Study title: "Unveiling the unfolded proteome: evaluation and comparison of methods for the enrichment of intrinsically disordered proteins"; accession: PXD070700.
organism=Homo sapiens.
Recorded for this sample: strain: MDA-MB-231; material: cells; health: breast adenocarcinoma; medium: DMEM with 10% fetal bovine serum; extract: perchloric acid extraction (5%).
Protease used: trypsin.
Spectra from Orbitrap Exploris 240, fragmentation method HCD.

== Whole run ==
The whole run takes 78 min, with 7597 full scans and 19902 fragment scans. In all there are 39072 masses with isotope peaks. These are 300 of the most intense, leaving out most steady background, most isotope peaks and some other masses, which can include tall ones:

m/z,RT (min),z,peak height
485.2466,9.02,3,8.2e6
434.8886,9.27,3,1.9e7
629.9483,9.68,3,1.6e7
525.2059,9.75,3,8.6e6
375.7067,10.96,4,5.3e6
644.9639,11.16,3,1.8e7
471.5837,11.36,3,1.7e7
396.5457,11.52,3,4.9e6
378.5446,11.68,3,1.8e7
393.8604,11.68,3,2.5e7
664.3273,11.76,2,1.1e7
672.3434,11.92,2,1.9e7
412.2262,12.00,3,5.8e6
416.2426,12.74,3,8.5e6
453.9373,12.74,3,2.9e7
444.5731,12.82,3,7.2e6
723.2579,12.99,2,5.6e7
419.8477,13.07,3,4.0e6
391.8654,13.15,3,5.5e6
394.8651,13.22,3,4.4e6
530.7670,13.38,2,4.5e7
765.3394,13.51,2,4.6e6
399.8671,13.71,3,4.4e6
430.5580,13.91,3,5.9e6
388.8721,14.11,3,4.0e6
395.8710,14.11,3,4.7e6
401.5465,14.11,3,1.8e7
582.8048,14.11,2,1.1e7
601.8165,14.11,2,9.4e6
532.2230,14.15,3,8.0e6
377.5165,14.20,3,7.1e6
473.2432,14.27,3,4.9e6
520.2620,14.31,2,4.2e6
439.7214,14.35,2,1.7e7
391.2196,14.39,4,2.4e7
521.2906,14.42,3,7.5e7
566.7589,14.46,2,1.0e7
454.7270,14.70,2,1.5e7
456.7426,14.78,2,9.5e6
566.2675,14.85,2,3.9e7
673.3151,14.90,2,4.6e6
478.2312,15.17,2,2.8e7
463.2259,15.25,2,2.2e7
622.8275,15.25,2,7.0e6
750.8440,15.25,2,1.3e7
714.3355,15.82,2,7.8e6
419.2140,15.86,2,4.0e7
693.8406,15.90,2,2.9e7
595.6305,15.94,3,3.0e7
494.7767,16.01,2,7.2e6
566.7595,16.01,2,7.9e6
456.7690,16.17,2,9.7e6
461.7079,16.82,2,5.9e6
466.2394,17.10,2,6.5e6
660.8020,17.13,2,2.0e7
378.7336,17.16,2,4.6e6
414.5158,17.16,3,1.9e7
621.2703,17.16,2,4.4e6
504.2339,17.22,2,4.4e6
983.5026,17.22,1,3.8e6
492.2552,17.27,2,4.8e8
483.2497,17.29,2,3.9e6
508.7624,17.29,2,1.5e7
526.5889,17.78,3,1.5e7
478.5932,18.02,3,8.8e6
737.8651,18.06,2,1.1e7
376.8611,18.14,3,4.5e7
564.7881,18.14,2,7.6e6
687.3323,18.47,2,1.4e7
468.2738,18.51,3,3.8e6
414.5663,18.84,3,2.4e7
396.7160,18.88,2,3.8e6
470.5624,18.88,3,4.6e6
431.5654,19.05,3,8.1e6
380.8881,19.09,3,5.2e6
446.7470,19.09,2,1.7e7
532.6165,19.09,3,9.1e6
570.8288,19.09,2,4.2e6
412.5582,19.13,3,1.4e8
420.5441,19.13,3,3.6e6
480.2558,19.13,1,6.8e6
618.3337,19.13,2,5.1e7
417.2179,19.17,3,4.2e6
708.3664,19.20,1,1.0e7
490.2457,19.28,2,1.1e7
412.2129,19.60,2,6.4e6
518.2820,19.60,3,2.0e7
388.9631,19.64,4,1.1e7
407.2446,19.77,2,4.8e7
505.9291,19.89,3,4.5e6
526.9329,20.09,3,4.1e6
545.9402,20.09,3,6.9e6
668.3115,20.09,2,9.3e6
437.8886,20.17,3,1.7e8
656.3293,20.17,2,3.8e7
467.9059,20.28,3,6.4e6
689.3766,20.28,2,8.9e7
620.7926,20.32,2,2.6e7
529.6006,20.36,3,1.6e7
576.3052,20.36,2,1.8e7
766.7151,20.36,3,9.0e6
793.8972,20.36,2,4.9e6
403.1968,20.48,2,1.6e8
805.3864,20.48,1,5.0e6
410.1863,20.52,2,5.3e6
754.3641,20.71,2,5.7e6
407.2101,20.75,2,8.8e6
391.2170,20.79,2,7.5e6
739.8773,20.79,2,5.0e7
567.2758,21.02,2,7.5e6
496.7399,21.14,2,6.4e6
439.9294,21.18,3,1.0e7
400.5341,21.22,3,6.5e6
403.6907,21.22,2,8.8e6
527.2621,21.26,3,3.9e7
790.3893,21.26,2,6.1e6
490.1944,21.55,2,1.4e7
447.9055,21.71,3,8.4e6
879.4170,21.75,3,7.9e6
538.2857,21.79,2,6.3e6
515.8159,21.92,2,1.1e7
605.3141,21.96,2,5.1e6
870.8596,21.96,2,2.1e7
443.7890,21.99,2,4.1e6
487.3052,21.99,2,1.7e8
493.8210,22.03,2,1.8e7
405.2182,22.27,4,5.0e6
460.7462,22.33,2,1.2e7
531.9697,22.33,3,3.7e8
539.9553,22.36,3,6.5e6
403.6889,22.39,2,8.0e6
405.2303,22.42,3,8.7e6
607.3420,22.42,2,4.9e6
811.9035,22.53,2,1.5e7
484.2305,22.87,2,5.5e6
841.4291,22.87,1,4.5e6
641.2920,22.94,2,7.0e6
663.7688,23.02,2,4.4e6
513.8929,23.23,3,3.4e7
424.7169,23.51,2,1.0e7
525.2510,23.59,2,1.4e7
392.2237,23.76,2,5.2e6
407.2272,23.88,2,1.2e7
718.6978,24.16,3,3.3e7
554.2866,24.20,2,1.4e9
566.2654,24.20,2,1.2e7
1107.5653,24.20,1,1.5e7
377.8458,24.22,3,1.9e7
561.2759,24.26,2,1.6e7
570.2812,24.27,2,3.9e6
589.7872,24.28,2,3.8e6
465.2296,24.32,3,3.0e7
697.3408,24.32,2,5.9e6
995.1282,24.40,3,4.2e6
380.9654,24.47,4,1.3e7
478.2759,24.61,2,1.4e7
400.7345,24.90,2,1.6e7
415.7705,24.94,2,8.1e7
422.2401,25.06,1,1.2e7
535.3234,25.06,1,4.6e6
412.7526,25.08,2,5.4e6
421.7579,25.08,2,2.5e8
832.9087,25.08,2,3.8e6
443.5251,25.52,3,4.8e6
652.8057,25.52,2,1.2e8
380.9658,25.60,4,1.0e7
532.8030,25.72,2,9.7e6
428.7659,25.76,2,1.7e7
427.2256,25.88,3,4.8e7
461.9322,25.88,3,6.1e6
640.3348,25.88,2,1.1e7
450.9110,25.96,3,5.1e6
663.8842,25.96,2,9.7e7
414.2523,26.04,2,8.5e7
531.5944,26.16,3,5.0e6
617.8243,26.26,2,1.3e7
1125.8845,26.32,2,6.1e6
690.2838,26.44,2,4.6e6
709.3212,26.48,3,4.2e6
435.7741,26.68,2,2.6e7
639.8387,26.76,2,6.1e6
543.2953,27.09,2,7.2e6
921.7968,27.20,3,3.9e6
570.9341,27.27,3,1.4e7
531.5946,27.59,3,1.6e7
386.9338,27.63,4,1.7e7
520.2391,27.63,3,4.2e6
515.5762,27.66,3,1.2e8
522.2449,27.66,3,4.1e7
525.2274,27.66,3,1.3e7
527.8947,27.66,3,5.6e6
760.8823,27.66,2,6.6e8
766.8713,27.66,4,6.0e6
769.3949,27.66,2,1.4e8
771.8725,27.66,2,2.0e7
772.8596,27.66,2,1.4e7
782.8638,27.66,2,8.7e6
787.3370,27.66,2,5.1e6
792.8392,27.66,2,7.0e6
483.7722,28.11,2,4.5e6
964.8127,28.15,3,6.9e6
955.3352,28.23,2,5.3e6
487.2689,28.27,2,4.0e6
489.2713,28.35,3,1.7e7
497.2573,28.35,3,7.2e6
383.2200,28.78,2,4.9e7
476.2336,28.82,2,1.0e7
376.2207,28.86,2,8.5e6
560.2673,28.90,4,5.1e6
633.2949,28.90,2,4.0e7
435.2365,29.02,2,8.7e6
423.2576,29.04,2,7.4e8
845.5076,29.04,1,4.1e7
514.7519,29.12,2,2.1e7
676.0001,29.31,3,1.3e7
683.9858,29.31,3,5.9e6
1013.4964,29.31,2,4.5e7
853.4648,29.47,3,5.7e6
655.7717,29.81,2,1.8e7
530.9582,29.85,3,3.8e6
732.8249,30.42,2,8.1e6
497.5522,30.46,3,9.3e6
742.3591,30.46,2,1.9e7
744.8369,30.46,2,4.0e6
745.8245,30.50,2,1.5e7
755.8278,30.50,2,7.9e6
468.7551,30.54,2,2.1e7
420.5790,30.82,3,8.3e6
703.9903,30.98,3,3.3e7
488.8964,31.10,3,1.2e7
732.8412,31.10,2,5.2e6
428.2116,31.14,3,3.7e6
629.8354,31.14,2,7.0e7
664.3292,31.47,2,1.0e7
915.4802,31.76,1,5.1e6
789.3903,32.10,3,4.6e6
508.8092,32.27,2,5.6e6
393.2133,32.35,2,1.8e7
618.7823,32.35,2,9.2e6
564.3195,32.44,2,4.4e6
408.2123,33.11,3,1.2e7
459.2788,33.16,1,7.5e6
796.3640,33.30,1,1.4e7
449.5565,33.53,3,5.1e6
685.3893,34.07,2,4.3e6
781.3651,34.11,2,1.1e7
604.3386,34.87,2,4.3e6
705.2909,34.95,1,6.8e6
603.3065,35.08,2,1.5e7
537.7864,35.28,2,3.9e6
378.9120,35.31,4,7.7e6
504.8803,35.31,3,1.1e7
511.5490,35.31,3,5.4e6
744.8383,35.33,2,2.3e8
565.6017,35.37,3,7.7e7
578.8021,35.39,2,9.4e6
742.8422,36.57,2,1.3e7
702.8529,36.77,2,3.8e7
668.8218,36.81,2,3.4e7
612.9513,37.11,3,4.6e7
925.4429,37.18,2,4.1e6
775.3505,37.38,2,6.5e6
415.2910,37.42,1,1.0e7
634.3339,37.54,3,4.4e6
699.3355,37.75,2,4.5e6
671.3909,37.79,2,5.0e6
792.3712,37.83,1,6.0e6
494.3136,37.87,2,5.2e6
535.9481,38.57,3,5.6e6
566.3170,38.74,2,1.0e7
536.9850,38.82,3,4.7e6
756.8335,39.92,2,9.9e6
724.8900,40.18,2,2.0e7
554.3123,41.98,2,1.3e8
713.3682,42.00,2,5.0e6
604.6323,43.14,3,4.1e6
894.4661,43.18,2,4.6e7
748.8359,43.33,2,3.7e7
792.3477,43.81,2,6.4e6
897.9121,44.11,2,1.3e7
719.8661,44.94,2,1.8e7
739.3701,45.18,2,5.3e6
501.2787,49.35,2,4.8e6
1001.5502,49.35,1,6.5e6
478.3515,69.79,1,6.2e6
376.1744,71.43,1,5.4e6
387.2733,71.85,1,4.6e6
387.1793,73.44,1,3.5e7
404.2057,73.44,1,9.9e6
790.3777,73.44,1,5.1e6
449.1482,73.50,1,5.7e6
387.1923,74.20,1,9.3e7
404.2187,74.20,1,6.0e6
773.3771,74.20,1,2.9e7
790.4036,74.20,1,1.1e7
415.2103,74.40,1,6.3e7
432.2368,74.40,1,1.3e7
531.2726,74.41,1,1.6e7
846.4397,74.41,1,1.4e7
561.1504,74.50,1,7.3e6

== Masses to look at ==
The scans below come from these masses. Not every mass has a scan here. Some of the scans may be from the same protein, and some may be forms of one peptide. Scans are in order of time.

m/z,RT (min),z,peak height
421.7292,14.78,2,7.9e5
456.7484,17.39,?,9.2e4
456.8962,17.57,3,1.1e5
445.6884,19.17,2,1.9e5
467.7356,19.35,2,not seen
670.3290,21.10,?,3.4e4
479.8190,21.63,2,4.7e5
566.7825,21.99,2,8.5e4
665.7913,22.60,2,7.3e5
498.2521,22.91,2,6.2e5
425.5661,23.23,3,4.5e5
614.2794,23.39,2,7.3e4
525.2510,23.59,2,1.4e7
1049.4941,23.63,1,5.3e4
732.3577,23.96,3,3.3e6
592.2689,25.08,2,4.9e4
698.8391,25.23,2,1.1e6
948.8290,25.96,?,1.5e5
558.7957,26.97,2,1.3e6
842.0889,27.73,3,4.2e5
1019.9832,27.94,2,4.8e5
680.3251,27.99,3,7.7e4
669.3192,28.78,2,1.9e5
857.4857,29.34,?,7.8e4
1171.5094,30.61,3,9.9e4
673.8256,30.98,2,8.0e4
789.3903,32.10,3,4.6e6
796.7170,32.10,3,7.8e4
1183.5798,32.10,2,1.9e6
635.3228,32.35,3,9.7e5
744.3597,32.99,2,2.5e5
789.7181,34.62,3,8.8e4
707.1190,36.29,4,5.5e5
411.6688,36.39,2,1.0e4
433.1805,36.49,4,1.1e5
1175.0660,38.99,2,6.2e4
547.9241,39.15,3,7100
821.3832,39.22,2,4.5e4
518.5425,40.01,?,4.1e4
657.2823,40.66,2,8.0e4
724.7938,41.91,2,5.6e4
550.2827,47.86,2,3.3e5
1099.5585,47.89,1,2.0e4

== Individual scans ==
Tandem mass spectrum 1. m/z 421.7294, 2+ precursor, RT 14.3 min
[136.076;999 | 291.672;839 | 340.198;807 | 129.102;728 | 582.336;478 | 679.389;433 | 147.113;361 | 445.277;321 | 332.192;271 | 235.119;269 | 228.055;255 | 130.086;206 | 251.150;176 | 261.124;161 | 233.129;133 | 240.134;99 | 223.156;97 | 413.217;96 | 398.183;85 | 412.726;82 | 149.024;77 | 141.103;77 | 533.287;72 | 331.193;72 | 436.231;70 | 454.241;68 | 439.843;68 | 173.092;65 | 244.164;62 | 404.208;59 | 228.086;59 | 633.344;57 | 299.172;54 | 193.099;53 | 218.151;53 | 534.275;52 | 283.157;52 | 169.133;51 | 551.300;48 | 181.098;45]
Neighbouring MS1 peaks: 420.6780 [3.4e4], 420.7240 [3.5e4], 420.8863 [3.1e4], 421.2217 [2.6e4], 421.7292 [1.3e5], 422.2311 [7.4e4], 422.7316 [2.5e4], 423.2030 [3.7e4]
Shortlist:
#1 YPHLGQK, 0.98
Source protein: cAMP-regulated phosphoprotein 19 (ARPP19, P56211)
Fragment annotation: 129.102: y1-H2O; 130.086: y1-NH3; 136.076: imm Y; 147.113: y1; 223.156: internal-HL-CO; 233.129: a2; 235.119: internal-PH; 251.150: internal-HL; 261.124: b2; 283.157: y5-NH3(2+); 291.672: y5(2+); 299.172: internal-LGQ; 332.192: y3; 340.198: y6(2+); 398.183: b3; 412.726: p-H2O(2+); 413.217: p-NH3(2+); 436.231: internal-HLGQ; 445.277: y4; 533.287: internal-PHLGQ; 582.336: y5; 679.389: y6

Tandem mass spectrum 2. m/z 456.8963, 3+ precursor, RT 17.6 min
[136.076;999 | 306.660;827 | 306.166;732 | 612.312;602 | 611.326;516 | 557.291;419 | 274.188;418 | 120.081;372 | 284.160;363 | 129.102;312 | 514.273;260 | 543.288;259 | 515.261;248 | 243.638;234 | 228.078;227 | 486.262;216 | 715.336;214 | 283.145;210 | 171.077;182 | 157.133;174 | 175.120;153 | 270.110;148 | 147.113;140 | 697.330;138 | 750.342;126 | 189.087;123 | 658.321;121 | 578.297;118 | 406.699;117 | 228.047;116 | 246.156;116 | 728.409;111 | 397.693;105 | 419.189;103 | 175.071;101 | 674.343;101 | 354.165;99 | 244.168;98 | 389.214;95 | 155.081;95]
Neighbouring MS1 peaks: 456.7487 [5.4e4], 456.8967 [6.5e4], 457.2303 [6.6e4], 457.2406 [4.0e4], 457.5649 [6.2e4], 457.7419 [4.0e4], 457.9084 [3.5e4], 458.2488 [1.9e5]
Shortlist:
#1 KIEDAPGDGPDVR, 0.99
Source protein: P antigen family member 5 (PAGE5, Q96GU1)
Fragment annotation: 175.120: y1; 243.638: y4(2+); 270.110: internal-PGD; 274.188: y2; 389.214: y3; 397.693: y8-H2O(2+); 406.699: y8(2+); 486.262: b4; 543.288: y5; 557.291: b5; 658.321: y6; 697.330: y7-H2O; 715.336: y7

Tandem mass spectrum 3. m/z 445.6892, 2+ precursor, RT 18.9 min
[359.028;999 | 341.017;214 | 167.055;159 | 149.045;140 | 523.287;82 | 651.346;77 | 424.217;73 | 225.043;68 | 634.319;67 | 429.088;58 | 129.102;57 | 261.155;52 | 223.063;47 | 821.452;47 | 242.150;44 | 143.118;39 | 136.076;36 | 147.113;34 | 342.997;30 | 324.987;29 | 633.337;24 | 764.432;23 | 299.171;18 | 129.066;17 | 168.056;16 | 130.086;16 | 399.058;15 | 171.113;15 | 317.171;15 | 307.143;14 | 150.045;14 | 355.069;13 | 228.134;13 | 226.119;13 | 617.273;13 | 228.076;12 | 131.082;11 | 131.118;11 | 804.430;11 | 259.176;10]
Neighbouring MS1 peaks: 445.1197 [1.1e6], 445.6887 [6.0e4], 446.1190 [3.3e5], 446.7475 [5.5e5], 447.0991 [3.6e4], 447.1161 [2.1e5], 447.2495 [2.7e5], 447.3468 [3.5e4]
Shortlist:
#1 ASDYFC(cam)K, 0.90
Source protein: Protein jagged-1 (JAG1, P78504)
Fragment annotation: 129.102: y1-H2O; 130.086: y1-NH3; 131.082: a2; 136.076: imm Y; 147.113: y1; 307.143: y2; 617.273: y4

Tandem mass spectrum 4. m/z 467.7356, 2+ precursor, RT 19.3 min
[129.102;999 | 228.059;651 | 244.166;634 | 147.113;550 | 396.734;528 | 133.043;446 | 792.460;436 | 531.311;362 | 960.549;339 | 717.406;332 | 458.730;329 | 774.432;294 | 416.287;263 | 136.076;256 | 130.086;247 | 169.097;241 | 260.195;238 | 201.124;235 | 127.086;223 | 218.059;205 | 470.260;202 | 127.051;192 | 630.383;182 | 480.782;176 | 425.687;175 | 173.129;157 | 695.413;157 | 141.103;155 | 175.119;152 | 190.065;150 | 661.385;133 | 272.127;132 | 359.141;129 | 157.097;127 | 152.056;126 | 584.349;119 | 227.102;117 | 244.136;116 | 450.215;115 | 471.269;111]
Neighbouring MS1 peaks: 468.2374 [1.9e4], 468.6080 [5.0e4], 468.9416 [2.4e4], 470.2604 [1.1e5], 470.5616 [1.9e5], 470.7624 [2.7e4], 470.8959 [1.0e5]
Shortlist:
#1 C(cam)GSVDGVIK, 0.99
Source protein: NPC intracellular cholesterol transporter 2 (NPC2, P61916)
Fragment annotation: 129.102: y1-H2O; 130.086: y1-NH3; 133.043: a1; 147.113: y1; 190.065: a2; 218.059: b2; 260.195: y2; 416.287: y4; 458.730: p-H2O(2+); 531.311: y5; 630.383: y6; 717.406: y7; 774.432: y8

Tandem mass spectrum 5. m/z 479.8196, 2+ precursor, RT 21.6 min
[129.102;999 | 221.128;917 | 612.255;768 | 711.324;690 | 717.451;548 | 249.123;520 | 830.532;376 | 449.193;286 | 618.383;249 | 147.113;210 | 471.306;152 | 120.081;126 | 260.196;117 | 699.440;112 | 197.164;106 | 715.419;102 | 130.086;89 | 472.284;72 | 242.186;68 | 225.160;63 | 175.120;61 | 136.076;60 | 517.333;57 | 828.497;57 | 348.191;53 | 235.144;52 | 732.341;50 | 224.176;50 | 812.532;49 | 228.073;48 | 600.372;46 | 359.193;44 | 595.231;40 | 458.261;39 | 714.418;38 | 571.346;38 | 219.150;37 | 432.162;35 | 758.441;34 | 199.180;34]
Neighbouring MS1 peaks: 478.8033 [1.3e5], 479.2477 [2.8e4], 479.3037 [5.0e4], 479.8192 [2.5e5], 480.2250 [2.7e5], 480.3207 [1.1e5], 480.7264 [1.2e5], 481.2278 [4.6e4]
Shortlist:
#1 KIVTSLGLK, 0.99
Source protein: Elongation factor-like GTPase 1 (EFL1, Q7Z2Z2)
Fragment annotation: 129.102: y1-H2O; 130.086: y1-NH3; 147.113: y1; 224.176: b2-H2O; 225.160: b2-NH3; 242.186: b2; 260.196: y2; 359.193: internal-TSLG; 471.306: p-NH3(2+); 517.333: y5; 600.372: y6-H2O; 618.383: y6; 699.440: b7; 717.451: y7; 812.532: b8; 830.532: y8

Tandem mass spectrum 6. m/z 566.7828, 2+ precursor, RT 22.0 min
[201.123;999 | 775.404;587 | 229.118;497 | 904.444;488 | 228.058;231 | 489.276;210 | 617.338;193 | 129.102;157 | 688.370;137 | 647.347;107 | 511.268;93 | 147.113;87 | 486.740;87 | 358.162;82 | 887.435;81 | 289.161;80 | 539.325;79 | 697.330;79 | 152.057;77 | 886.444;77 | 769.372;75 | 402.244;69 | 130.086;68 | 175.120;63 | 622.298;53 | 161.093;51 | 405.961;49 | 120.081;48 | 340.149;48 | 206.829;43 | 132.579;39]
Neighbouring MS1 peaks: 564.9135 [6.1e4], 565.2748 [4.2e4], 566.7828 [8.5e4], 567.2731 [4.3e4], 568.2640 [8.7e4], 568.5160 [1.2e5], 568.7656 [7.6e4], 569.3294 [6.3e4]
Shortlist:
#1 DLESAQSLNR, 0.99
Source protein: Protein jagged-1 (JAG1, P78504)
Fragment annotation: 175.120: y1; 201.123: a2; 229.118: b2; 289.161: y2; 340.149: b3-H2O; 358.162: b3; 402.244: y3; 489.276: y4; 617.338: y5; 688.370: y6; 775.404: y7; 886.444: y8-H2O; 904.444: y8

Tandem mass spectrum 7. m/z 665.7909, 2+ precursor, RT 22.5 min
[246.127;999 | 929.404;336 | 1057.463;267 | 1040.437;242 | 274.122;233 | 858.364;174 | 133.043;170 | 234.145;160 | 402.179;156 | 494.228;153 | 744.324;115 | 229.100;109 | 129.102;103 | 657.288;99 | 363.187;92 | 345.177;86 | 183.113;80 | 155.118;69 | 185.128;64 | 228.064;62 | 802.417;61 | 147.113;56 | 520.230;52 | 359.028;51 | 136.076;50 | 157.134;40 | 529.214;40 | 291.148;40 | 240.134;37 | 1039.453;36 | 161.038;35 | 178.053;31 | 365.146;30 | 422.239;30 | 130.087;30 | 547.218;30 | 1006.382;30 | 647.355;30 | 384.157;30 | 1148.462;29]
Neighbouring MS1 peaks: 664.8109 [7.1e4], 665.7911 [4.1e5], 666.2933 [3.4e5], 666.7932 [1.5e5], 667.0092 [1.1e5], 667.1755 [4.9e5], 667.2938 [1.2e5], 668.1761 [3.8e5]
Shortlist:
#1 C(cam)LQANSYMESK, 0.99
Source protein: Cx9C motif-containing protein 4 (CMC4, P56277)
Fragment annotation: 129.102: y1-H2O; 130.087: y1-NH3; 133.043: a1; 136.076: imm Y; 147.113: y1; 234.145: y2; 246.127: a2; 274.122: b2; 345.177: y3-H2O; 363.187: y3; 365.146: internal-NSY; 402.179: b3; 494.228: y4; 520.230: y9-H2O(2+); 657.288: y5; 744.324: y6; 858.364: y7; 929.404: y8; 1039.453: y9-H2O; 1040.437: y9-NH3; 1057.463: y9

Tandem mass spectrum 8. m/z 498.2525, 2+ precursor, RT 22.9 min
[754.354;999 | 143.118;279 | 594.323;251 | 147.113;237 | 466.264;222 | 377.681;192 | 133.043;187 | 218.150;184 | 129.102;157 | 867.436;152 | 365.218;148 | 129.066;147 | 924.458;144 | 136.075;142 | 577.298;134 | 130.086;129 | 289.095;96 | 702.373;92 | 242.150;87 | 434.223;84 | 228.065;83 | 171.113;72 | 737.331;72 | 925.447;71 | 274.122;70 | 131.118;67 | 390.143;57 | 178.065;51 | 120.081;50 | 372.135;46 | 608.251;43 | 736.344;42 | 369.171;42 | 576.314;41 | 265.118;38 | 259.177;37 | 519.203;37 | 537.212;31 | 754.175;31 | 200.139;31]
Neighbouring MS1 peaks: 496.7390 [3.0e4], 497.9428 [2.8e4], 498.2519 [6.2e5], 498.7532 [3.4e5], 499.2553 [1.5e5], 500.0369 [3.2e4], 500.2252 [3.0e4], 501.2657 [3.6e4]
Shortlist:
#1 QLC(cam)YNVAK, 0.99
Source protein: Mechanosensitive cation channel TMEM63A (TMEM63A, O94886)
Fragment annotation: 129.102: y1-H2O; 130.086: y1-NH3; 133.043: imm C(cam); 136.075: imm Y; 143.118: internal-VA-CO; 147.113: y1; 171.113: internal-VA; 200.139: y2-H2O; 218.150: y2; 242.150: b2; 274.122: internal-LC(cam); 369.171: y6-NH3(2+); 377.681: y6(2+); 434.223: y7(2+); 537.212: internal-C(cam)YNV; 577.298: y5-NH3; 594.323: y5; 737.331: y6-NH3; 754.354: y6; 867.436: y7

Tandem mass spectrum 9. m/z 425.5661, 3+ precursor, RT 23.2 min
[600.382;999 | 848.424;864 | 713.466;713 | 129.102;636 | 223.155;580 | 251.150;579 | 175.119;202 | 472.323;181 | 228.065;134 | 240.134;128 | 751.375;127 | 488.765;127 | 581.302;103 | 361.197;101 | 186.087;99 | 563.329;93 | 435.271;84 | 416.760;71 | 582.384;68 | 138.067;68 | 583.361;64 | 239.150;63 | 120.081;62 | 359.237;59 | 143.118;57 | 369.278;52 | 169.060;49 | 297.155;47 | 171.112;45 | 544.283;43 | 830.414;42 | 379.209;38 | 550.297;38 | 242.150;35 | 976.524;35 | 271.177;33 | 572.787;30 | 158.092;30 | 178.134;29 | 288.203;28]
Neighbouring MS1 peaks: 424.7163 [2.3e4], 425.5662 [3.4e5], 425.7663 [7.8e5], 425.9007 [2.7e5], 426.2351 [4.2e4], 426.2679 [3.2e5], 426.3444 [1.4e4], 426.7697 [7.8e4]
Shortlist:
#1 LGQKPGGSDFLR, 0.99
Source protein: cAMP-regulated phosphoprotein 19 (ARPP19, P56211)
Fragment annotation: 120.081: imm F; 143.118: a2; 158.092: y1-NH3; 171.112: b2; 175.119: y1; 271.177: a3; 288.203: y2; 435.271: y3; 488.765: y9(2+); 544.283: y10-NH3(2+); 550.297: y4; 563.329: b6-H2O; 572.787: y11-NH3(2+); 581.302: y11(2+); 751.375: y7; 830.414: y8-H2O; 848.424: y8; 976.524: y9

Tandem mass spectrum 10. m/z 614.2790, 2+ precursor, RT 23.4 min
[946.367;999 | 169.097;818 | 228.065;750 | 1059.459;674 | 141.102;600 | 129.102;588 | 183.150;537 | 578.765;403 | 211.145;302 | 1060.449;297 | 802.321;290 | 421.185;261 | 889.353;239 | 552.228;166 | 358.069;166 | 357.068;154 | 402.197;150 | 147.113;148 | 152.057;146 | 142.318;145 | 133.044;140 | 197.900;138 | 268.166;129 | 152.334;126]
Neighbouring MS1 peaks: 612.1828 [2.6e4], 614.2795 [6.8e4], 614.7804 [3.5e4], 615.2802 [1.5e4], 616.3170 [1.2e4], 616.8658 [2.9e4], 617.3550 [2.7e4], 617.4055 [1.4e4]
Shortlist:
#1 APLGSSYMC(cam)NK, 0.99
Source protein: Lysosome-associated membrane glycoprotein 2 (LAMP2, P13473)
Fragment annotation: 129.102: y1-H2O; 133.044: imm C(cam); 141.102: a2; 147.113: y1; 169.097: b2; 183.150: internal-PL-CO; 211.145: internal-PL; 268.166: internal-PLG; 421.185: y3; 552.228: y4; 578.765: y10(2+); 802.321: y6; 889.353: y7; 946.367: y8; 1059.459: y9

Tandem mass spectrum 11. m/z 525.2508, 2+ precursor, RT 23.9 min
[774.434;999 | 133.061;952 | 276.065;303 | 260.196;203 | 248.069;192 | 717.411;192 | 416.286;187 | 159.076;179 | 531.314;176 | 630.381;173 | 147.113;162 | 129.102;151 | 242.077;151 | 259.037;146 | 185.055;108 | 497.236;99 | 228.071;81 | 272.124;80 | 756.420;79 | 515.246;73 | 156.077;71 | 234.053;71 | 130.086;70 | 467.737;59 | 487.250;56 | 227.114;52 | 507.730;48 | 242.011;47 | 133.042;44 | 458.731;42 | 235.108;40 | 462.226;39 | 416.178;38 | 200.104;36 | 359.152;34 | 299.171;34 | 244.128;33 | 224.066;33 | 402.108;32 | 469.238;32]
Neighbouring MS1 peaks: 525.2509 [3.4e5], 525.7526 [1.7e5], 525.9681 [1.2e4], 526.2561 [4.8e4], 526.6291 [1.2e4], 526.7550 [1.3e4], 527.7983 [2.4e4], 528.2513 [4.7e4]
Against scan 4, this peptide measures about 115.03 Da heavier. The peaks in common include that scan's y1, y2, y4, y5, y6, y7 and y8.
Shortlist:
#1 DC(cam)GSVDGVIK, 0.99
Source protein: NPC intracellular cholesterol transporter 2 (NPC2, P61916)
Fragment annotation: 129.102: y1-H2O; 130.086: y1-NH3; 133.042: imm C(cam); 147.113: y1; 244.128: internal-GSV; 248.069: a2; 260.196: y2; 272.124: internal-VDG; 276.065: b2; 402.108: b4-H2O; 416.286: y4; 458.731: y9-H2O(2+); 467.737: y9(2+); 531.314: y5; 630.381: y6; 717.411: y7; 756.420: y8-H2O; 774.434: y8

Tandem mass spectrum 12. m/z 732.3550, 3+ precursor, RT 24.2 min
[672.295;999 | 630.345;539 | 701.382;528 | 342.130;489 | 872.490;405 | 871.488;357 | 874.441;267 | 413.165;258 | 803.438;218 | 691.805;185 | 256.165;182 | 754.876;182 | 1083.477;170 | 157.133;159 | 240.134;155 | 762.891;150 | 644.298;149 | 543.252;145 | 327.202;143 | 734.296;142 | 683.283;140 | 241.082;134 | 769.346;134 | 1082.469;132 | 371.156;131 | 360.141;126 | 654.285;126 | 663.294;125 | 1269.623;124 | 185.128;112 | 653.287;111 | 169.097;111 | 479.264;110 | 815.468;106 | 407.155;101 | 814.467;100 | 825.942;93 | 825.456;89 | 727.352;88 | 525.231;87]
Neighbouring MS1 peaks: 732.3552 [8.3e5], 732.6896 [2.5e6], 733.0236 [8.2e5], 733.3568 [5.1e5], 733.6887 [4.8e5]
Shortlist:
#1 RQEEEPPTDNQGIAPSGEIK, 0.90
Source protein: P antigen family member 5 (PAGE5, Q96GU1)
Fragment annotation: 371.156: internal-PSGE; 525.231: internal-PPTDN; 543.252: b4; 630.345: y6; 644.298: a5; 653.287: internal-PPTDNQ; 654.285: b5-H2O; 672.295: b5; 701.382: y7; 769.346: b6; 814.467: y8; 871.488: y9; 1082.469: b9; 1083.477: b9 M+1

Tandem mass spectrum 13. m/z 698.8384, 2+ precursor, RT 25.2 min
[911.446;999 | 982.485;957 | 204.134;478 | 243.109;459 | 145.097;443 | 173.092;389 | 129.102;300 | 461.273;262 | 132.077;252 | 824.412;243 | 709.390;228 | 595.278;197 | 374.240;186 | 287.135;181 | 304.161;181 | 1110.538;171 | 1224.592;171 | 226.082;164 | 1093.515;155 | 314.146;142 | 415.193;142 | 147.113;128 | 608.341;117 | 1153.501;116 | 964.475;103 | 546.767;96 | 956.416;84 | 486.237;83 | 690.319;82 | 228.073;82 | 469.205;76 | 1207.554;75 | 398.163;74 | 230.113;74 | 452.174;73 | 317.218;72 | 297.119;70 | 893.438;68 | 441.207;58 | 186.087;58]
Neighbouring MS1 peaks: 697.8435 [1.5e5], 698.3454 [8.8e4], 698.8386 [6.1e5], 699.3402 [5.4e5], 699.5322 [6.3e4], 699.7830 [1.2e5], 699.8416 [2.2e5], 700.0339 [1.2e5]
Shortlist:
#1 TANQASDTFSGIGK, 0.99
Source protein: Adipogenesis regulatory factor (ADIRF, Q15847)
Fragment annotation: 129.102: y1-H2O; 145.097: a2; 147.113: y1; 173.092: b2; 186.087: internal-AN; 204.134: y2; 243.109: internal-NQ; 287.135: b3; 314.146: internal-ANQ; 317.218: y3; 374.240: y4; 398.163: b4-NH3; 415.193: b4; 461.273: y5; 469.205: b5-NH3; 546.767: y11-H2O(2+); 608.341: y6; 690.319: p-NH3(2+); 709.390: y7; 824.412: y8; 893.438: y9-H2O; 911.446: y9; 964.475: y10-H2O; 982.485: y10; 1093.515: y11-NH3; 1110.538: y11; 1207.554: y12-NH3; 1224.592: y12

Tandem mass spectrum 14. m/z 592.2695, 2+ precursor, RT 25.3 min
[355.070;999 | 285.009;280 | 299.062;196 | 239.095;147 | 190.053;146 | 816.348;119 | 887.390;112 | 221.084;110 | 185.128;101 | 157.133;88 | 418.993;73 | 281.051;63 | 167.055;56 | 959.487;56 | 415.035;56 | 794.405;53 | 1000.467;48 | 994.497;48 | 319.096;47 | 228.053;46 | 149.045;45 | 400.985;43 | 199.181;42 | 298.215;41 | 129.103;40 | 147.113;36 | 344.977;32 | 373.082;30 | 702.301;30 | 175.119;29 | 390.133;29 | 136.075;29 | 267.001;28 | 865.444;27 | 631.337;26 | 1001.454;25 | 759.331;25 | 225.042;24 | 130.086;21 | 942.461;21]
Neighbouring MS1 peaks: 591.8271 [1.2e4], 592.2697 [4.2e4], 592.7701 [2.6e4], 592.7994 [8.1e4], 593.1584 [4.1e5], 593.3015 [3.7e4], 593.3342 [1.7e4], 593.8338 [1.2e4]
Shortlist:
#1 (ac)-M(ox)EAYEQVQK, 0.90
Source protein: Protein FAM32A (FAM32A, Q9Y421)
Fragment annotation: 129.103: y1-H2O; 130.086: y1-NH3; 136.075: imm Y; 147.113: y1; 190.053: b1; 319.096: b2; 390.133: b3; 631.337: y5; 794.405: y6; 865.444: y7
Apparently also in the isolation window: ALLAGGPDEADR, 2+, precursor 592.80. Ions: 175.119: y1; 185.128: b2; 298.215: b3; 702.301: y6; 759.331: y7; 816.348: y8; 887.390: y9; 1000.467: y10

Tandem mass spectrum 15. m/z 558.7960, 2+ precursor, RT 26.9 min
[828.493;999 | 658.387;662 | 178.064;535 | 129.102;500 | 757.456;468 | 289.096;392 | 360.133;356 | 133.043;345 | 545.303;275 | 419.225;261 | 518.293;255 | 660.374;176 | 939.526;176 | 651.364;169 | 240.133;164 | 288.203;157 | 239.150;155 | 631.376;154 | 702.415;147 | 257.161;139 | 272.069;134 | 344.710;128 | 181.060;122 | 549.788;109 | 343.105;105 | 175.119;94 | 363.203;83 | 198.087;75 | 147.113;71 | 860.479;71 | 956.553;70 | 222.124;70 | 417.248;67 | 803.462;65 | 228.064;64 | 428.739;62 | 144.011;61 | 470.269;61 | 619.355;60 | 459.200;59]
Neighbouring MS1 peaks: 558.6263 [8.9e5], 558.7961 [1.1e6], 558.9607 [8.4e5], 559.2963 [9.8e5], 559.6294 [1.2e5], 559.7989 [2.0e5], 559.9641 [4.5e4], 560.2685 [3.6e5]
Shortlist:
#1 C(cam)QAVIQELR, 0.99
Source protein: Cx9C motif-containing protein 4 (CMC4, P56277)
Fragment annotation: 133.043: a1; 175.119: y1; 272.069: b2-NH3; 288.203: y2; 289.096: b2; 343.105: b3-NH3; 360.133: b3; 417.248: y3; 459.200: b4; 470.269: y8-NH3(2+); 545.303: y4; 549.788: p-H2O(2+); 658.387: y5; 757.456: y6; 828.493: y7; 939.526: y8-NH3; 956.553: y8

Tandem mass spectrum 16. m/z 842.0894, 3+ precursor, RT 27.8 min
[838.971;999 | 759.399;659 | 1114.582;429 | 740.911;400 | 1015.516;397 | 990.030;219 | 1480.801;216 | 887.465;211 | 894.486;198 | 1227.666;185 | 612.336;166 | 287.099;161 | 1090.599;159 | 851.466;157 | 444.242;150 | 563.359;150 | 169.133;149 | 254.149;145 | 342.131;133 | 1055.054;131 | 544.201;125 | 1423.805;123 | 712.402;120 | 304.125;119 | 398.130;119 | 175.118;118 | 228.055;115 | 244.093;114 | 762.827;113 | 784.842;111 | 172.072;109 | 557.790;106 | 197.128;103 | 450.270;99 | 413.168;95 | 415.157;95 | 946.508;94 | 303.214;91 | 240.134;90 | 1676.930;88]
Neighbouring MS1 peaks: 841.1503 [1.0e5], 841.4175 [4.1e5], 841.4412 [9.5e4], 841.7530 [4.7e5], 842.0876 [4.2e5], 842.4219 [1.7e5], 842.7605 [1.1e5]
Shortlist:
#1 GNDQESSQPVGPVIVQQPTEEKR via the M+2 peak, 0.99
Source protein: P antigen family member 5 (PAGE5, Q96GU1)
Fragment annotation: 169.133: internal-PV-CO; 172.072: b2; 175.118: y1; 197.128: internal-PV; 244.093: internal-DQ; 254.149: internal-PVG; 287.099: b3; 303.214: y2; 398.130: b4-NH3; 415.157: b4; 450.270: internal-PVGPV; 544.201: b5; 557.790: y9(2+); 563.359: internal-PVGPVI; 712.402: y12(2+); 740.911: y13(2+); 759.399: y6; 838.971: y15(2+); 887.465: y7; 894.486: y16-NH3(2+); 946.508: y17(2+); 990.030: y18(2+); 1015.516: y8; 1114.582: y9; 1227.666: y10; 1423.805: y12; 1480.801: y13; 1676.930: y15

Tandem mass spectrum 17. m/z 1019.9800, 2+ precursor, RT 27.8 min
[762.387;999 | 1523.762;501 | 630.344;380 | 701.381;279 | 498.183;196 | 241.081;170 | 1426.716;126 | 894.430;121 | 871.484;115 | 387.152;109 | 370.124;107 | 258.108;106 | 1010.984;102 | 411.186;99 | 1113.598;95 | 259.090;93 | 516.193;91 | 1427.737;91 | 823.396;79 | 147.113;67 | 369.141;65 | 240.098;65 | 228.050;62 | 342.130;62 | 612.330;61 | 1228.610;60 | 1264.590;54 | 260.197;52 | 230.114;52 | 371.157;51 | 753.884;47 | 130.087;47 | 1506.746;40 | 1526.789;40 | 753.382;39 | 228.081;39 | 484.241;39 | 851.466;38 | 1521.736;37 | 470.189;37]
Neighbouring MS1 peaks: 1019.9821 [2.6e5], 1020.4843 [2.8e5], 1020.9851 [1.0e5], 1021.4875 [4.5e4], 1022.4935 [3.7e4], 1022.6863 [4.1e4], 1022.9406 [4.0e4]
Against scan 12, the neutral mass is about 156.10 Da lighter. The peaks in common include scan 12's y6, y7 and y9. Moved by the same mass: scan 12's b4 to 387.152 (b3 here), b5 to 516.193 (b4 here).
Shortlist:
#1 QEEEPPTDNQGIAPSGEIK, 0.99
Source protein: P antigen family member 5 (PAGE5, Q96GU1)
Fragment annotation: 130.087: y1-NH3; 147.113: y1; 230.114: a2; 240.098: b2-H2O; 241.081: b2-NH3; 258.108: b2; 259.090: internal-EE; 260.197: y2; 369.141: b3-H2O; 370.124: b3-NH3; 371.157: internal-PSGE; 387.152: b3; 411.186: internal-PPTD; 484.241: internal-PSGEI; 498.183: b4-H2O; 516.193: b4; 612.330: y6-H2O; 630.344: y6; 701.381: y7; 753.382: y15-H2O(2+); 753.884: y15-H2O(2+) M+1; 762.387: y15(2+); 871.484: y9; 1010.984: p-H2O(2+); 1228.610: y12; 1426.716: y14; 1506.746: y15-NH3; 1523.762: y15

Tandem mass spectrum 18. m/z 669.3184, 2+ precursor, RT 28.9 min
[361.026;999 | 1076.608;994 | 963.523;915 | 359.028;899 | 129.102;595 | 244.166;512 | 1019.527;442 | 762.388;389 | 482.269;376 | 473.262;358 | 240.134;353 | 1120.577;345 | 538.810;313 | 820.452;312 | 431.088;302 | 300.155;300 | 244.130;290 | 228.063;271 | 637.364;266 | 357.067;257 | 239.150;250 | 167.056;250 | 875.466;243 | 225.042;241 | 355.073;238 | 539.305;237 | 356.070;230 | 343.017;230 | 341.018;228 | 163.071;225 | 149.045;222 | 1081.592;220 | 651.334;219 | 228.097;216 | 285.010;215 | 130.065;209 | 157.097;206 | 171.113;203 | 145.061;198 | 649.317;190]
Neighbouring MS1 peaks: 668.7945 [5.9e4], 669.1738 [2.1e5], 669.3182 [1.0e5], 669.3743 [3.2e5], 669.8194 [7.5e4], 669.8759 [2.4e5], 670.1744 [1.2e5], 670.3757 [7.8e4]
Shortlist:
#1 GC(cam)TGSLNMTLQR, 0.90
Source protein: PDZ and LIM domain protein 5 (PDLIM5, Q96HC4)
Fragment annotation: 762.388: y6; 875.466: y7; 1019.527: y9; 1120.577: y10

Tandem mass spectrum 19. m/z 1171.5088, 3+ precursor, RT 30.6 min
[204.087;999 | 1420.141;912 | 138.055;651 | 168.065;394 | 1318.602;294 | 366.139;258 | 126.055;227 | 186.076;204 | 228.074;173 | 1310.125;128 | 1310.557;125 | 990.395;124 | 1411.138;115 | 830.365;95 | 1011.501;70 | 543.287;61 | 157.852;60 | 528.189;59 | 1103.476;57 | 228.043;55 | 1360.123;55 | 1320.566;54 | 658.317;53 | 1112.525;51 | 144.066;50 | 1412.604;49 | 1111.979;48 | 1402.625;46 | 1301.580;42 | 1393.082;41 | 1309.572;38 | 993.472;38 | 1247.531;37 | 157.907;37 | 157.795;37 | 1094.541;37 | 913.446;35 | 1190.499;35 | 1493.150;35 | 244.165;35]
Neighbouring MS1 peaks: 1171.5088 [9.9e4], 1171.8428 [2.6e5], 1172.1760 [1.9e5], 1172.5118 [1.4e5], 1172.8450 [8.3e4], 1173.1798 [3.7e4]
Shortlist:
#1 TVTISDHGTVTYN(HexNAc2Hex2Fuc1)GSIC(cam)GDDQNGPK, 0.90
Source protein: Lysosome-associated membrane glycoprotein 2 (LAMP2, P13473)
Fragment annotation: 138.055: oxonium HexNAc fragment; 144.066: oxonium HexNAc fragment; 168.065: oxonium HexNAc-2H2O; 186.076: oxonium HexNAc-H2O; 204.087: oxonium HexNAc; 244.165: y2; 366.139: oxonium HexHexNAc; 528.189: oxonium Hex2HexNAc; 543.287: y5; 658.317: y6; 830.365: y8; 990.395: y9; 1011.501: b10; 1094.541: b11-H2O; 1103.476: y10; 1190.499: y11; 1247.531: y12; 1318.602: Y0(2+); 1420.141: Y1(2+); 1493.150: Y1+Fuc(2+)

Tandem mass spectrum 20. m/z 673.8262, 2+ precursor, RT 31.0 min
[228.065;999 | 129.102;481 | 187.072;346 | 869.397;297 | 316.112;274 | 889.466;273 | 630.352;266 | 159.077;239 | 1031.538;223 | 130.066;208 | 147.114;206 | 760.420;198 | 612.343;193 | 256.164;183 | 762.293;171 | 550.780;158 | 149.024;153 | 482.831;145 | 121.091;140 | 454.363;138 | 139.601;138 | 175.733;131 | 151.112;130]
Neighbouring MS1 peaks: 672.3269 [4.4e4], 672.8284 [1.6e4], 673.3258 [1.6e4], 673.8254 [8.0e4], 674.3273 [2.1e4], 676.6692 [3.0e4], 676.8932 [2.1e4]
Shortlist:
#1 DAEAAEATAEGALK, 0.90
Source protein: Nuclear receptor corepressor 2 (NCOR2, Q9Y618)
Fragment annotation: 129.102: y1-H2O; 147.114: y1; 159.077: a2; 187.072: b2; 316.112: b3; 760.420: y8; 889.466: y9; 1031.538: y11

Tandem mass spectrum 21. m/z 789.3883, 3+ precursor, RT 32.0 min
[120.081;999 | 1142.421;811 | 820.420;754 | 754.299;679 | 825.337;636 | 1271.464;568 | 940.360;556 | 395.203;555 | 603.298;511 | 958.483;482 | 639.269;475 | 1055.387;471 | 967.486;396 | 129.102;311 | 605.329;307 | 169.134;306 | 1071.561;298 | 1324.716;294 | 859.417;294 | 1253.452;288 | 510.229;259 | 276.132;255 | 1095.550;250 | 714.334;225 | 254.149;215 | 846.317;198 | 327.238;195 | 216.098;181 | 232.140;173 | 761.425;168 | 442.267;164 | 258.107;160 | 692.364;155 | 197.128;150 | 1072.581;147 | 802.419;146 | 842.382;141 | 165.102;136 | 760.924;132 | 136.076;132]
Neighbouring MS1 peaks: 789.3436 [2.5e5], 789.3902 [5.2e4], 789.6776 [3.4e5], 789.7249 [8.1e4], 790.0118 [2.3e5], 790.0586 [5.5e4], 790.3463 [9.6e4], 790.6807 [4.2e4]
Shortlist:
#1 GNDQESSQPVGPVIVQQPTEEK, 0.90
Source protein: P antigen family member 5 (PAGE5, Q96GU1)
Fragment annotation: 129.102: y1-H2O; 254.149: internal-PVG; 603.298: y5; 714.334: y6-NH3; 760.924: y14(2+); 761.425: y14(2+) M+1; 842.382: y7-NH3; 846.317: b8; 859.417: y7; 958.483: y8; 967.486: y18-H2O(2+); 1071.561: y9; 1324.716: y12
Apparently also in the isolation window: KVVDYSQFQESDDADEDYGR, 3+, precursor 789.34. Ions: 232.140: y2; 327.238: b3; 395.203: y3; 442.267: b4; 510.229: y4; 605.329: b5; 639.269: y5; 692.364: b6; 754.299: y6; 820.420: b7; 825.337: y7; 940.360: y8; 1055.387: y9; 1095.550: b9; 1142.421: y10; 1271.464: y11

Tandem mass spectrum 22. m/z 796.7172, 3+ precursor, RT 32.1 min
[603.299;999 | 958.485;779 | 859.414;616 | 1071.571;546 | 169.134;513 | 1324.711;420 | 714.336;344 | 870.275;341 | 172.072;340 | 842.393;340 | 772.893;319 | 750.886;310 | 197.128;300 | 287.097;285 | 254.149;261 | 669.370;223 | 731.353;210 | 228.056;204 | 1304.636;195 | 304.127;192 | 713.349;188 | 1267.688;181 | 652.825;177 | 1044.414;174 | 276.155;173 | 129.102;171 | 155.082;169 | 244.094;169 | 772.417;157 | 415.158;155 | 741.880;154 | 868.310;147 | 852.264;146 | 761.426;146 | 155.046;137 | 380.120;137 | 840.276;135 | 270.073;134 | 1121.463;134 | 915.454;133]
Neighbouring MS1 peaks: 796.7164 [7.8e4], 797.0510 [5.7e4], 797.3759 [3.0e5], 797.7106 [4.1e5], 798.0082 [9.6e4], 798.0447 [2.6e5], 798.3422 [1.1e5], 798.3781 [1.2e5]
Against scan 21, this peptide measures about 21.99 Da heavier. Recurring here: that scan's y5, y7, y8, y9 and y12. Shifted by that mass: that scan's b8 to 868.310.
Shortlist:
#1 GNDQESSQPVGPVIVQQPTEEK, carrying a sodium ion in place of a proton (+21.982 Da) at an undetermined site, 0.90
Source protein: P antigen family member 5 (PAGE5, Q96GU1)
Fragment annotation: 129.102: y1-H2O; 155.046: b2-NH3; 155.082: internal-GP; 169.134: internal-PV-CO; 172.072: b2; 197.128: internal-PV; 244.094: internal-DQ; 254.149: internal-PVG; 270.073: b3-NH3; 276.155: y2; 287.097: b3; 415.158: b4; 603.299: y5; 713.349: y6-H2O; 714.336: y6-NH3; 731.353: y6; 842.393: y7-NH3; 859.414: y7; 868.310: b8; 958.485: y8; 1071.571: y9; 1267.688: y11; 1324.711: y12

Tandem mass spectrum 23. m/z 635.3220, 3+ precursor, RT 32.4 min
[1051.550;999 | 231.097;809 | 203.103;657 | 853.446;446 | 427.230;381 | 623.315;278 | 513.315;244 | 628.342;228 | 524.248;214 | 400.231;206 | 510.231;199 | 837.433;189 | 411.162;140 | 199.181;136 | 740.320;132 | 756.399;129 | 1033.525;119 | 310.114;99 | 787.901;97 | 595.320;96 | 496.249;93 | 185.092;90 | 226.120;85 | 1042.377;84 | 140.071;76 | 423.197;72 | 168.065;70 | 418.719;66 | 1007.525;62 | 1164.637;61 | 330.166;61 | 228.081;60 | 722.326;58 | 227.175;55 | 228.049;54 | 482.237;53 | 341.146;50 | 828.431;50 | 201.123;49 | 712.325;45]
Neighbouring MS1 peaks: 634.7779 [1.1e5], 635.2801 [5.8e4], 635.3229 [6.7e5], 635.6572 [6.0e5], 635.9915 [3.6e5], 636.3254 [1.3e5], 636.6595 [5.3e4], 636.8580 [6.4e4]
Shortlist:
#1 TEVTGDHIPTPQDLPQR, 0.99
Source protein: cAMP-regulated phosphoprotein 19 (ARPP19, P56211)
Fragment annotation: 201.123: internal-VT; 203.103: a2; 226.120: internal-PQ; 231.097: b2; 310.114: internal-GDH; 330.166: b3; 341.146: internal-PQD; 400.231: y3; 411.162: internal-TGDH; 418.719: y7-NH3(2+); 423.197: internal-GDHI; 427.230: y7(2+); 513.315: y4; 628.342: y5; 712.325: a7; 740.320: b7; 756.399: y6; 787.901: y14(2+); 828.431: y15-H2O(2+); 837.433: y15(2+); 853.446: y7; 1051.550: y9; 1164.637: y10

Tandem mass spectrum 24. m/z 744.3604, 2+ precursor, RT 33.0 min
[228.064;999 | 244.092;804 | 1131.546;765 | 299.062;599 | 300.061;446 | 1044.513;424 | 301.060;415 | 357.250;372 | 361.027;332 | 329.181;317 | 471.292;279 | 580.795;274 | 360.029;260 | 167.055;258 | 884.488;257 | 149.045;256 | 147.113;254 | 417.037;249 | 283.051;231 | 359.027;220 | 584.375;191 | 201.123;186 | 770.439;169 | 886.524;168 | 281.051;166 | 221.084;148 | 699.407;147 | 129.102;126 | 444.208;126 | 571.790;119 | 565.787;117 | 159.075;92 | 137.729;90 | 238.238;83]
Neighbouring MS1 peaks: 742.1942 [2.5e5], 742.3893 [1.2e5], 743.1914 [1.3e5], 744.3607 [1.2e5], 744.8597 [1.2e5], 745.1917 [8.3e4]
Shortlist:
#1 AGDISC(cam)NADINPLK, 0.99
Source protein: Integrin alpha-2 (ITGA2, P17301)
Fragment annotation: 129.102: y1-H2O; 147.113: y1; 244.092: b3; 357.250: y3; 444.208: b5; 471.292: y4; 584.375: y5; 699.407: y6; 770.439: y7; 884.488: y8; 1044.513: y9; 1131.546: y10

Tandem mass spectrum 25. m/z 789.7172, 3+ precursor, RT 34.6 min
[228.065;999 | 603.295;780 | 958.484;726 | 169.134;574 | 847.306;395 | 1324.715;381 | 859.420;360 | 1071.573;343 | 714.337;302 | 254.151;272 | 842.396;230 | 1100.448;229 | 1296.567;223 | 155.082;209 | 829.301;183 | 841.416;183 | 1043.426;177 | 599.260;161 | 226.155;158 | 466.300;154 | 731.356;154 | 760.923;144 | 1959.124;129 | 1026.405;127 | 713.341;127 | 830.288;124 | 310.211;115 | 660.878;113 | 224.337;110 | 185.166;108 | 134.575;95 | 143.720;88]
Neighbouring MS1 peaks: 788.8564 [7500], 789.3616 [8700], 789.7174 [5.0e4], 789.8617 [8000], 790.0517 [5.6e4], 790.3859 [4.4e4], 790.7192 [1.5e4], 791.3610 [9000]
Against scan 21, this peptide measures about 0.99 Da heavier. Recurring here: that scan's y5, y7, y8, y9, y12 and y14(2+). Moved by the same mass: scan 21's b8 to 847.306.
Shortlist:
#1 GN(deam)DQESSQPVGPVIVQQPTEEK, 0.70
#2 GNDQESSQ(deam)PVGPVIVQQPTEEK, 0.05
#3 GNDQ(deam)ESSQPVGPVIVQQPTEEK, 0.05
Source protein: P antigen family member 5 (PAGE5, Q96GU1)
Fragment annotation for the leading candidate: 155.082: internal-GP; 254.151: internal-PVG; 310.211: internal-PVI; 603.295: y5; 713.341: y6-H2O; 714.337: y6-NH3; 731.356: y6; 760.923: y14(2+); 829.301: b8-H2O; 830.288: b8-NH3; 842.396: y7-NH3; 847.306: b8; 859.420: y7; 958.484: y8; 1026.405: b10-NH3; 1043.426: b10; 1071.573: y9; 1100.448: b11; 1296.567: b13; 1324.715: y12

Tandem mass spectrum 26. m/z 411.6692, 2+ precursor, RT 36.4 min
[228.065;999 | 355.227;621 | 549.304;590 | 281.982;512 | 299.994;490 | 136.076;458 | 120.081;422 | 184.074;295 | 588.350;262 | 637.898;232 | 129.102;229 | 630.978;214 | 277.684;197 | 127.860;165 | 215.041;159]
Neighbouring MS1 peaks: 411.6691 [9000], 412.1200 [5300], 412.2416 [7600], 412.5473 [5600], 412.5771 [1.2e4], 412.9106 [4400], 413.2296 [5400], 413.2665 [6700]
Shortlist:
#1 KC(cam)PESDS, 0.60
Source protein: tRNA (adenine(58)-N(1))-methyltransferase non-catalytic subunit TRM6 (TRMT6, Q9UJA5), if the peptide is right
Fragment annotation: no assignments

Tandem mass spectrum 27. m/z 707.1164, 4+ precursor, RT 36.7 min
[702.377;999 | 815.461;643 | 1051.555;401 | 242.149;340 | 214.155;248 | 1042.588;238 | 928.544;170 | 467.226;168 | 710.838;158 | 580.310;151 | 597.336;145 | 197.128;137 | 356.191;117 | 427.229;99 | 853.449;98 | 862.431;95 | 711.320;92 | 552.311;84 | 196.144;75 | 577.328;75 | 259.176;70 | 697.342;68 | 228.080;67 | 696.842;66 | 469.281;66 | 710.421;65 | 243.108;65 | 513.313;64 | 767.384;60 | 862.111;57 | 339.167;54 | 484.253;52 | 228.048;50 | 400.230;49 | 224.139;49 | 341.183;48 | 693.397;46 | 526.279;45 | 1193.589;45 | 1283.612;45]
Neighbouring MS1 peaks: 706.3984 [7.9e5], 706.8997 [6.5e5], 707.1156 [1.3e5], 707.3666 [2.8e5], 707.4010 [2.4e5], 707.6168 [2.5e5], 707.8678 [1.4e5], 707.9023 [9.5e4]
Compared with scan 23, this peptide measures about 921.49 Da heavier. Recurring here: scan 23's y3, y4, y7, y7(2+) and y9.
Shortlist:
#1 QLPTAAPDKTEVTGDHIPTPQDLPQR, 0.60
Source protein: cAMP-regulated phosphoprotein 19 (ARPP19, P56211), if the peptide is right
Fragment annotation: 214.155: a2; 224.139: b2-H2O; 242.149: b2; 341.183: internal-PDK; 400.230: y3; 427.229: y7(2+); 513.313: y4; 526.279: y9(2+); 853.449: y7; 862.111: y24(3+); 1051.555: y9; 1193.589: y22(2+)

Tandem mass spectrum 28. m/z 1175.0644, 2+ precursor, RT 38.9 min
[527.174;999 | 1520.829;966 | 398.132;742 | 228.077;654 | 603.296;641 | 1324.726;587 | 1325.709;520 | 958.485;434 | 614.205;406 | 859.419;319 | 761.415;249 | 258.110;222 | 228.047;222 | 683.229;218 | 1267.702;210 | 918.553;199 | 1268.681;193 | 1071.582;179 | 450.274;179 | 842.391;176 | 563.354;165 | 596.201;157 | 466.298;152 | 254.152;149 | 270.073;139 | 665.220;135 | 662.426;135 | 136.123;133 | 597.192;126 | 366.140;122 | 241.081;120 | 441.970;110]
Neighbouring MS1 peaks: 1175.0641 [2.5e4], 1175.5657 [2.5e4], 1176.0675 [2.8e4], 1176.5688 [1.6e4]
Against scan 21, the neutral mass is about 17.03 Da lighter. Recurring here: scan 21's y5, y7, y8, y9 and y12.
Shortlist:
#1 GN(-nh3)DQESSQPVGPVIVQQPTEEK, 0.65
#2 GNDQ(-nh3)ESSQPVGPVIVQQPTEEK, 0.05
Source protein: P antigen family member 5 (PAGE5, Q96GU1), if the peptide is right
Fragment annotation for the leading candidate: 254.152: internal-PVG; 258.110: internal-QE; 270.073: b3; 398.132: b4; 450.274: internal-PVGPV; 527.174: b5; 563.354: internal-PVGPVI; 596.201: b6-H2O; 603.296: y5; 614.205: b6; 683.229: b7-H2O; 842.391: y7-NH3; 859.419: y7; 958.485: y8; 1071.582: y9; 1267.702: y11; 1324.726: y12; 1520.829: y14

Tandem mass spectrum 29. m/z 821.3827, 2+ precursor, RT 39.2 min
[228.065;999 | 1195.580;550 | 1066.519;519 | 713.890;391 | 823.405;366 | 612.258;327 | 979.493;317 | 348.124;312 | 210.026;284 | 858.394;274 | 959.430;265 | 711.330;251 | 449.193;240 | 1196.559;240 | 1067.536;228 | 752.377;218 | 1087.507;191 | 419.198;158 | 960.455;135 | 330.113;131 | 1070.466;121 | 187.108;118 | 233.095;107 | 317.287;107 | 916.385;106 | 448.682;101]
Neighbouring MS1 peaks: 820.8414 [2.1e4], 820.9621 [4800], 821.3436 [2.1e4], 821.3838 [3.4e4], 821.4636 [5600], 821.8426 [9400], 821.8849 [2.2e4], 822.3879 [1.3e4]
Shortlist:
#1 MTDVESGVANFASSAR, 0.90
Source protein: cAMP-dependent protein kinase inhibitor beta (PKIB, Q9C010)
Fragment annotation: 233.095: b2; 330.113: b3-H2O; 348.124: b3; 752.377: y7; 823.405: y8; 979.493: y10; 1066.519: y11; 1195.580: y12

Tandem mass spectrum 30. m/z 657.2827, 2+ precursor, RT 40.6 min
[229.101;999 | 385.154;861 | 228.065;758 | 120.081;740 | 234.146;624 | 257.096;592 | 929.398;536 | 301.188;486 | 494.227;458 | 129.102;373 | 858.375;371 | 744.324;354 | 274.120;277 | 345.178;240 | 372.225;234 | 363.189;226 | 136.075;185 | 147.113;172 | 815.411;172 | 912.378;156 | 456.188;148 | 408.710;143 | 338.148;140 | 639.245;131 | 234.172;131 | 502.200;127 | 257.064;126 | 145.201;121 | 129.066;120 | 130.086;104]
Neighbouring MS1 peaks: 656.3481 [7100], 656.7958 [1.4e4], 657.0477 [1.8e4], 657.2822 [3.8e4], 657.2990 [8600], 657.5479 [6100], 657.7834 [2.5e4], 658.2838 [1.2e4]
Shortlist:
#1 C(pyrocam)LQANSYMESK, 0.40
Source protein: Cx9C motif-containing protein 4 (CMC4, P56277), if the peptide is right
Fragment annotation: 129.102: y1-H2O; 130.086: y1-NH3; 136.075: imm Y; 147.113: y1; 229.101: a2; 234.146: y2; 257.096: b2; 345.178: y3-H2O; 363.189: y3; 385.154: b3; 456.188: b4; 494.227: y4; 639.245: b6-H2O; 744.324: y6; 858.375: y7; 912.378: y8-NH3; 929.398: y8

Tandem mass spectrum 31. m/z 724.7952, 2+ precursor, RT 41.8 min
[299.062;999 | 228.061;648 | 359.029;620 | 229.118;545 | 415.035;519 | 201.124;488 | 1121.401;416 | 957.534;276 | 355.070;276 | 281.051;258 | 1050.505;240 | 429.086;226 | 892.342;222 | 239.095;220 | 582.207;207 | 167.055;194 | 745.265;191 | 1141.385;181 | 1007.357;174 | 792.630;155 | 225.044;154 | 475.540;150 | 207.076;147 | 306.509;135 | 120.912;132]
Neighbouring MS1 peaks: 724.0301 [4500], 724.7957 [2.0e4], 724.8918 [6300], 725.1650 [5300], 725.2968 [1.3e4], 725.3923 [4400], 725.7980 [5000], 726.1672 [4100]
Shortlist:
#1 DLVNDFYC(cam)DC(cam)K, 0.99
Source protein: Protein jagged-1 (JAG1, P78504)
Fragment annotation: 201.124: a2; 229.118: b2; 582.207: y4; 745.265: y5; 892.342: y6; 1007.357: y7; 1121.401: y8

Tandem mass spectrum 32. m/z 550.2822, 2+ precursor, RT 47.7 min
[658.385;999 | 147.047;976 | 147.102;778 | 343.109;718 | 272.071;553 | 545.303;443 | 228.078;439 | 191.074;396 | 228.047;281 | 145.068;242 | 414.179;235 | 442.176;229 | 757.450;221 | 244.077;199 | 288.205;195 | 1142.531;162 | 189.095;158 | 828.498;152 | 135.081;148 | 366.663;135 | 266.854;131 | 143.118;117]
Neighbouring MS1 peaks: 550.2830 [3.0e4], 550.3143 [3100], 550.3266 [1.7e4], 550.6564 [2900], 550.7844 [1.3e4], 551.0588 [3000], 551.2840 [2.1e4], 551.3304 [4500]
Compared with scan 15, the neutral mass is about 17.03 Da lighter. Recurring here: scan 15's y2, y4, y5, y6 and y7. Shifted by that mass: scan 15's b2 to 272.071, b3 to 343.109, b4 to 442.176.
Shortlist:
#1 C(cam)Q(-nh3)AVIQELR, 0.90
Source protein: Cx9C motif-containing protein 4 (CMC4, P56277)
Fragment annotation: 244.077: a2; 272.071: b2; 288.205: y2; 343.109: b3; 414.179: a4; 442.176: b4; 545.303: y4; 658.385: y5; 757.450: y6; 828.498: y7

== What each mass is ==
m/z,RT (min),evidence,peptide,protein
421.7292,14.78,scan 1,YPHLGQK,ARPP19
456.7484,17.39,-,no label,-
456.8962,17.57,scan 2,KIEDAPGDGPDVR,PAGE5
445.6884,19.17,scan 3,ASDYFC(cam)K,JAG1
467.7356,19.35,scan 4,C(cam)GSVDGVIK,NPC2
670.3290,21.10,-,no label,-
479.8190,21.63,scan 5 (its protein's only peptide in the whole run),KIVTSLGLK,EFL1 (rests on one peptide)
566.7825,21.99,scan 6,DLESAQSLNR,JAG1
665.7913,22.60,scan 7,C(cam)LQANSYMESK,CMC4
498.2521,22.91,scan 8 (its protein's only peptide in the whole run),QLC(cam)YNVAK,TMEM63A (rests on one peptide)
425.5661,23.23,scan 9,LGQKPGGSDFLR,ARPP19
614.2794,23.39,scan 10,APLGSSYMC(cam)NK,LAMP2
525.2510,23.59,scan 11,DC(cam)GSVDGVIK,NPC2
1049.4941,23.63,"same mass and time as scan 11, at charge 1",DC(cam)GSVDGVIK,NPC2
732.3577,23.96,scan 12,RQEEEPPTDNQGIAPSGEIK,PAGE5
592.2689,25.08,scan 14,(ac)-M(ox)EAYEQVQK,FAM32A
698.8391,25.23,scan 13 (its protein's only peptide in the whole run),TANQASDTFSGIGK,ADIRF (rests on one peptide)
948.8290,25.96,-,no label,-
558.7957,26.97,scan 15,C(cam)QAVIQELR,CMC4
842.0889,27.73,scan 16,GNDQESSQPVGPVIVQQPTEEKR via the M+2 peak,PAGE5
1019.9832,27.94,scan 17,QEEEPPTDNQGIAPSGEIK,PAGE5
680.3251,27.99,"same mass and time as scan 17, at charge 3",QEEEPPTDNQGIAPSGEIK,PAGE5
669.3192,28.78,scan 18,GC(cam)TGSLNMTLQR,PDLIM5
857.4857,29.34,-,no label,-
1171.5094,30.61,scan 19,TVTISDHGTVTYN(HexNAc2Hex2Fuc1)GSIC(cam)GDDQNGPK,LAMP2
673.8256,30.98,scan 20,DAEAAEATAEGALK,NCOR2
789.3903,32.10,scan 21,GNDQESSQPVGPVIVQQPTEEK,PAGE5
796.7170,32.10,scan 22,"GNDQESSQPVGPVIVQQPTEEK plus a sodium ion in place of a proton (+21.982 Da), site not determined",PAGE5
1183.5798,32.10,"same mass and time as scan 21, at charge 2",GNDQESSQPVGPVIVQQPTEEK,PAGE5
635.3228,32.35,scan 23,TEVTGDHIPTPQDLPQR,ARPP19
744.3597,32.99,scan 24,AGDISC(cam)NADINPLK,ITGA2
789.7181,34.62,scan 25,GN(deam)DQESSQPVGPVIVQQPTEEK (site uncertain),PAGE5
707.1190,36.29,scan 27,QLPTAAPDKTEVTGDHIPTPQDLPQR (uncertain),"ARPP19, if the peptide is right"
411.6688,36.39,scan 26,KC(cam)PESDS (uncertain),"TRMT6, if the peptide is right"
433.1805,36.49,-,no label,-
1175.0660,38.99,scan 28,GN(-nh3)DQESSQPVGPVIVQQPTEEK (uncertain),"PAGE5, if the peptide is right"
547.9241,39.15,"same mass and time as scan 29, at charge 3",MTDVESGVANFASSAR,PKIB
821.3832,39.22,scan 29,MTDVESGVANFASSAR,PKIB
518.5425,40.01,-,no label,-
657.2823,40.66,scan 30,C(pyrocam)LQANSYMESK (only a guess),"CMC4, if the peptide is right"
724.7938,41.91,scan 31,DLVNDFYC(cam)DC(cam)K,JAG1
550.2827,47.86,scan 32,C(cam)Q(-nh3)AVIQELR,CMC4
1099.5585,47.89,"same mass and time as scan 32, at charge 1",C(cam)Q(-nh3)AVIQELR,CMC4

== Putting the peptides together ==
- Scans 1, 9 and 23: 3 peptides of cAMP-regulated phosphoprotein 19 (ARPP19, P56211). These scans cover residues 36-50 and 85-101 of its 112 residues. Scan 27 may belong here too.
- Scans 2, 12, 16, 17, 21, 22 and 25: 5 peptides of P antigen family member 5 (PAGE5, Q96GU1). These scans cover residues 34-75 and 98-110 of its 130 residues. Scan 28 may belong here too.
- Scans 3, 6 and 31: 3 peptides of Protein jagged-1 (JAG1, P78504). These scans cover residues 544-550, 684-694 and 1204-1213 of its 1218 residues.
- Scans 4 and 11: 2 peptides of NPC intracellular cholesterol transporter 2 (NPC2, P61916). These scans cover residues 26-35 of its 151 residues.
- Scans 7, 15 and 32: 2 peptides of Cx9C motif-containing protein 4 (CMC4, P56277). These scans cover residues 17-36 of its 68 residues. Scan 30 may belong here too.
- Scans 10 and 19: 2 peptides of Lysosome-associated membrane glycoprotein 2 (LAMP2, P13473). These scans cover residues 63-87 and 323-333 of its 410 residues.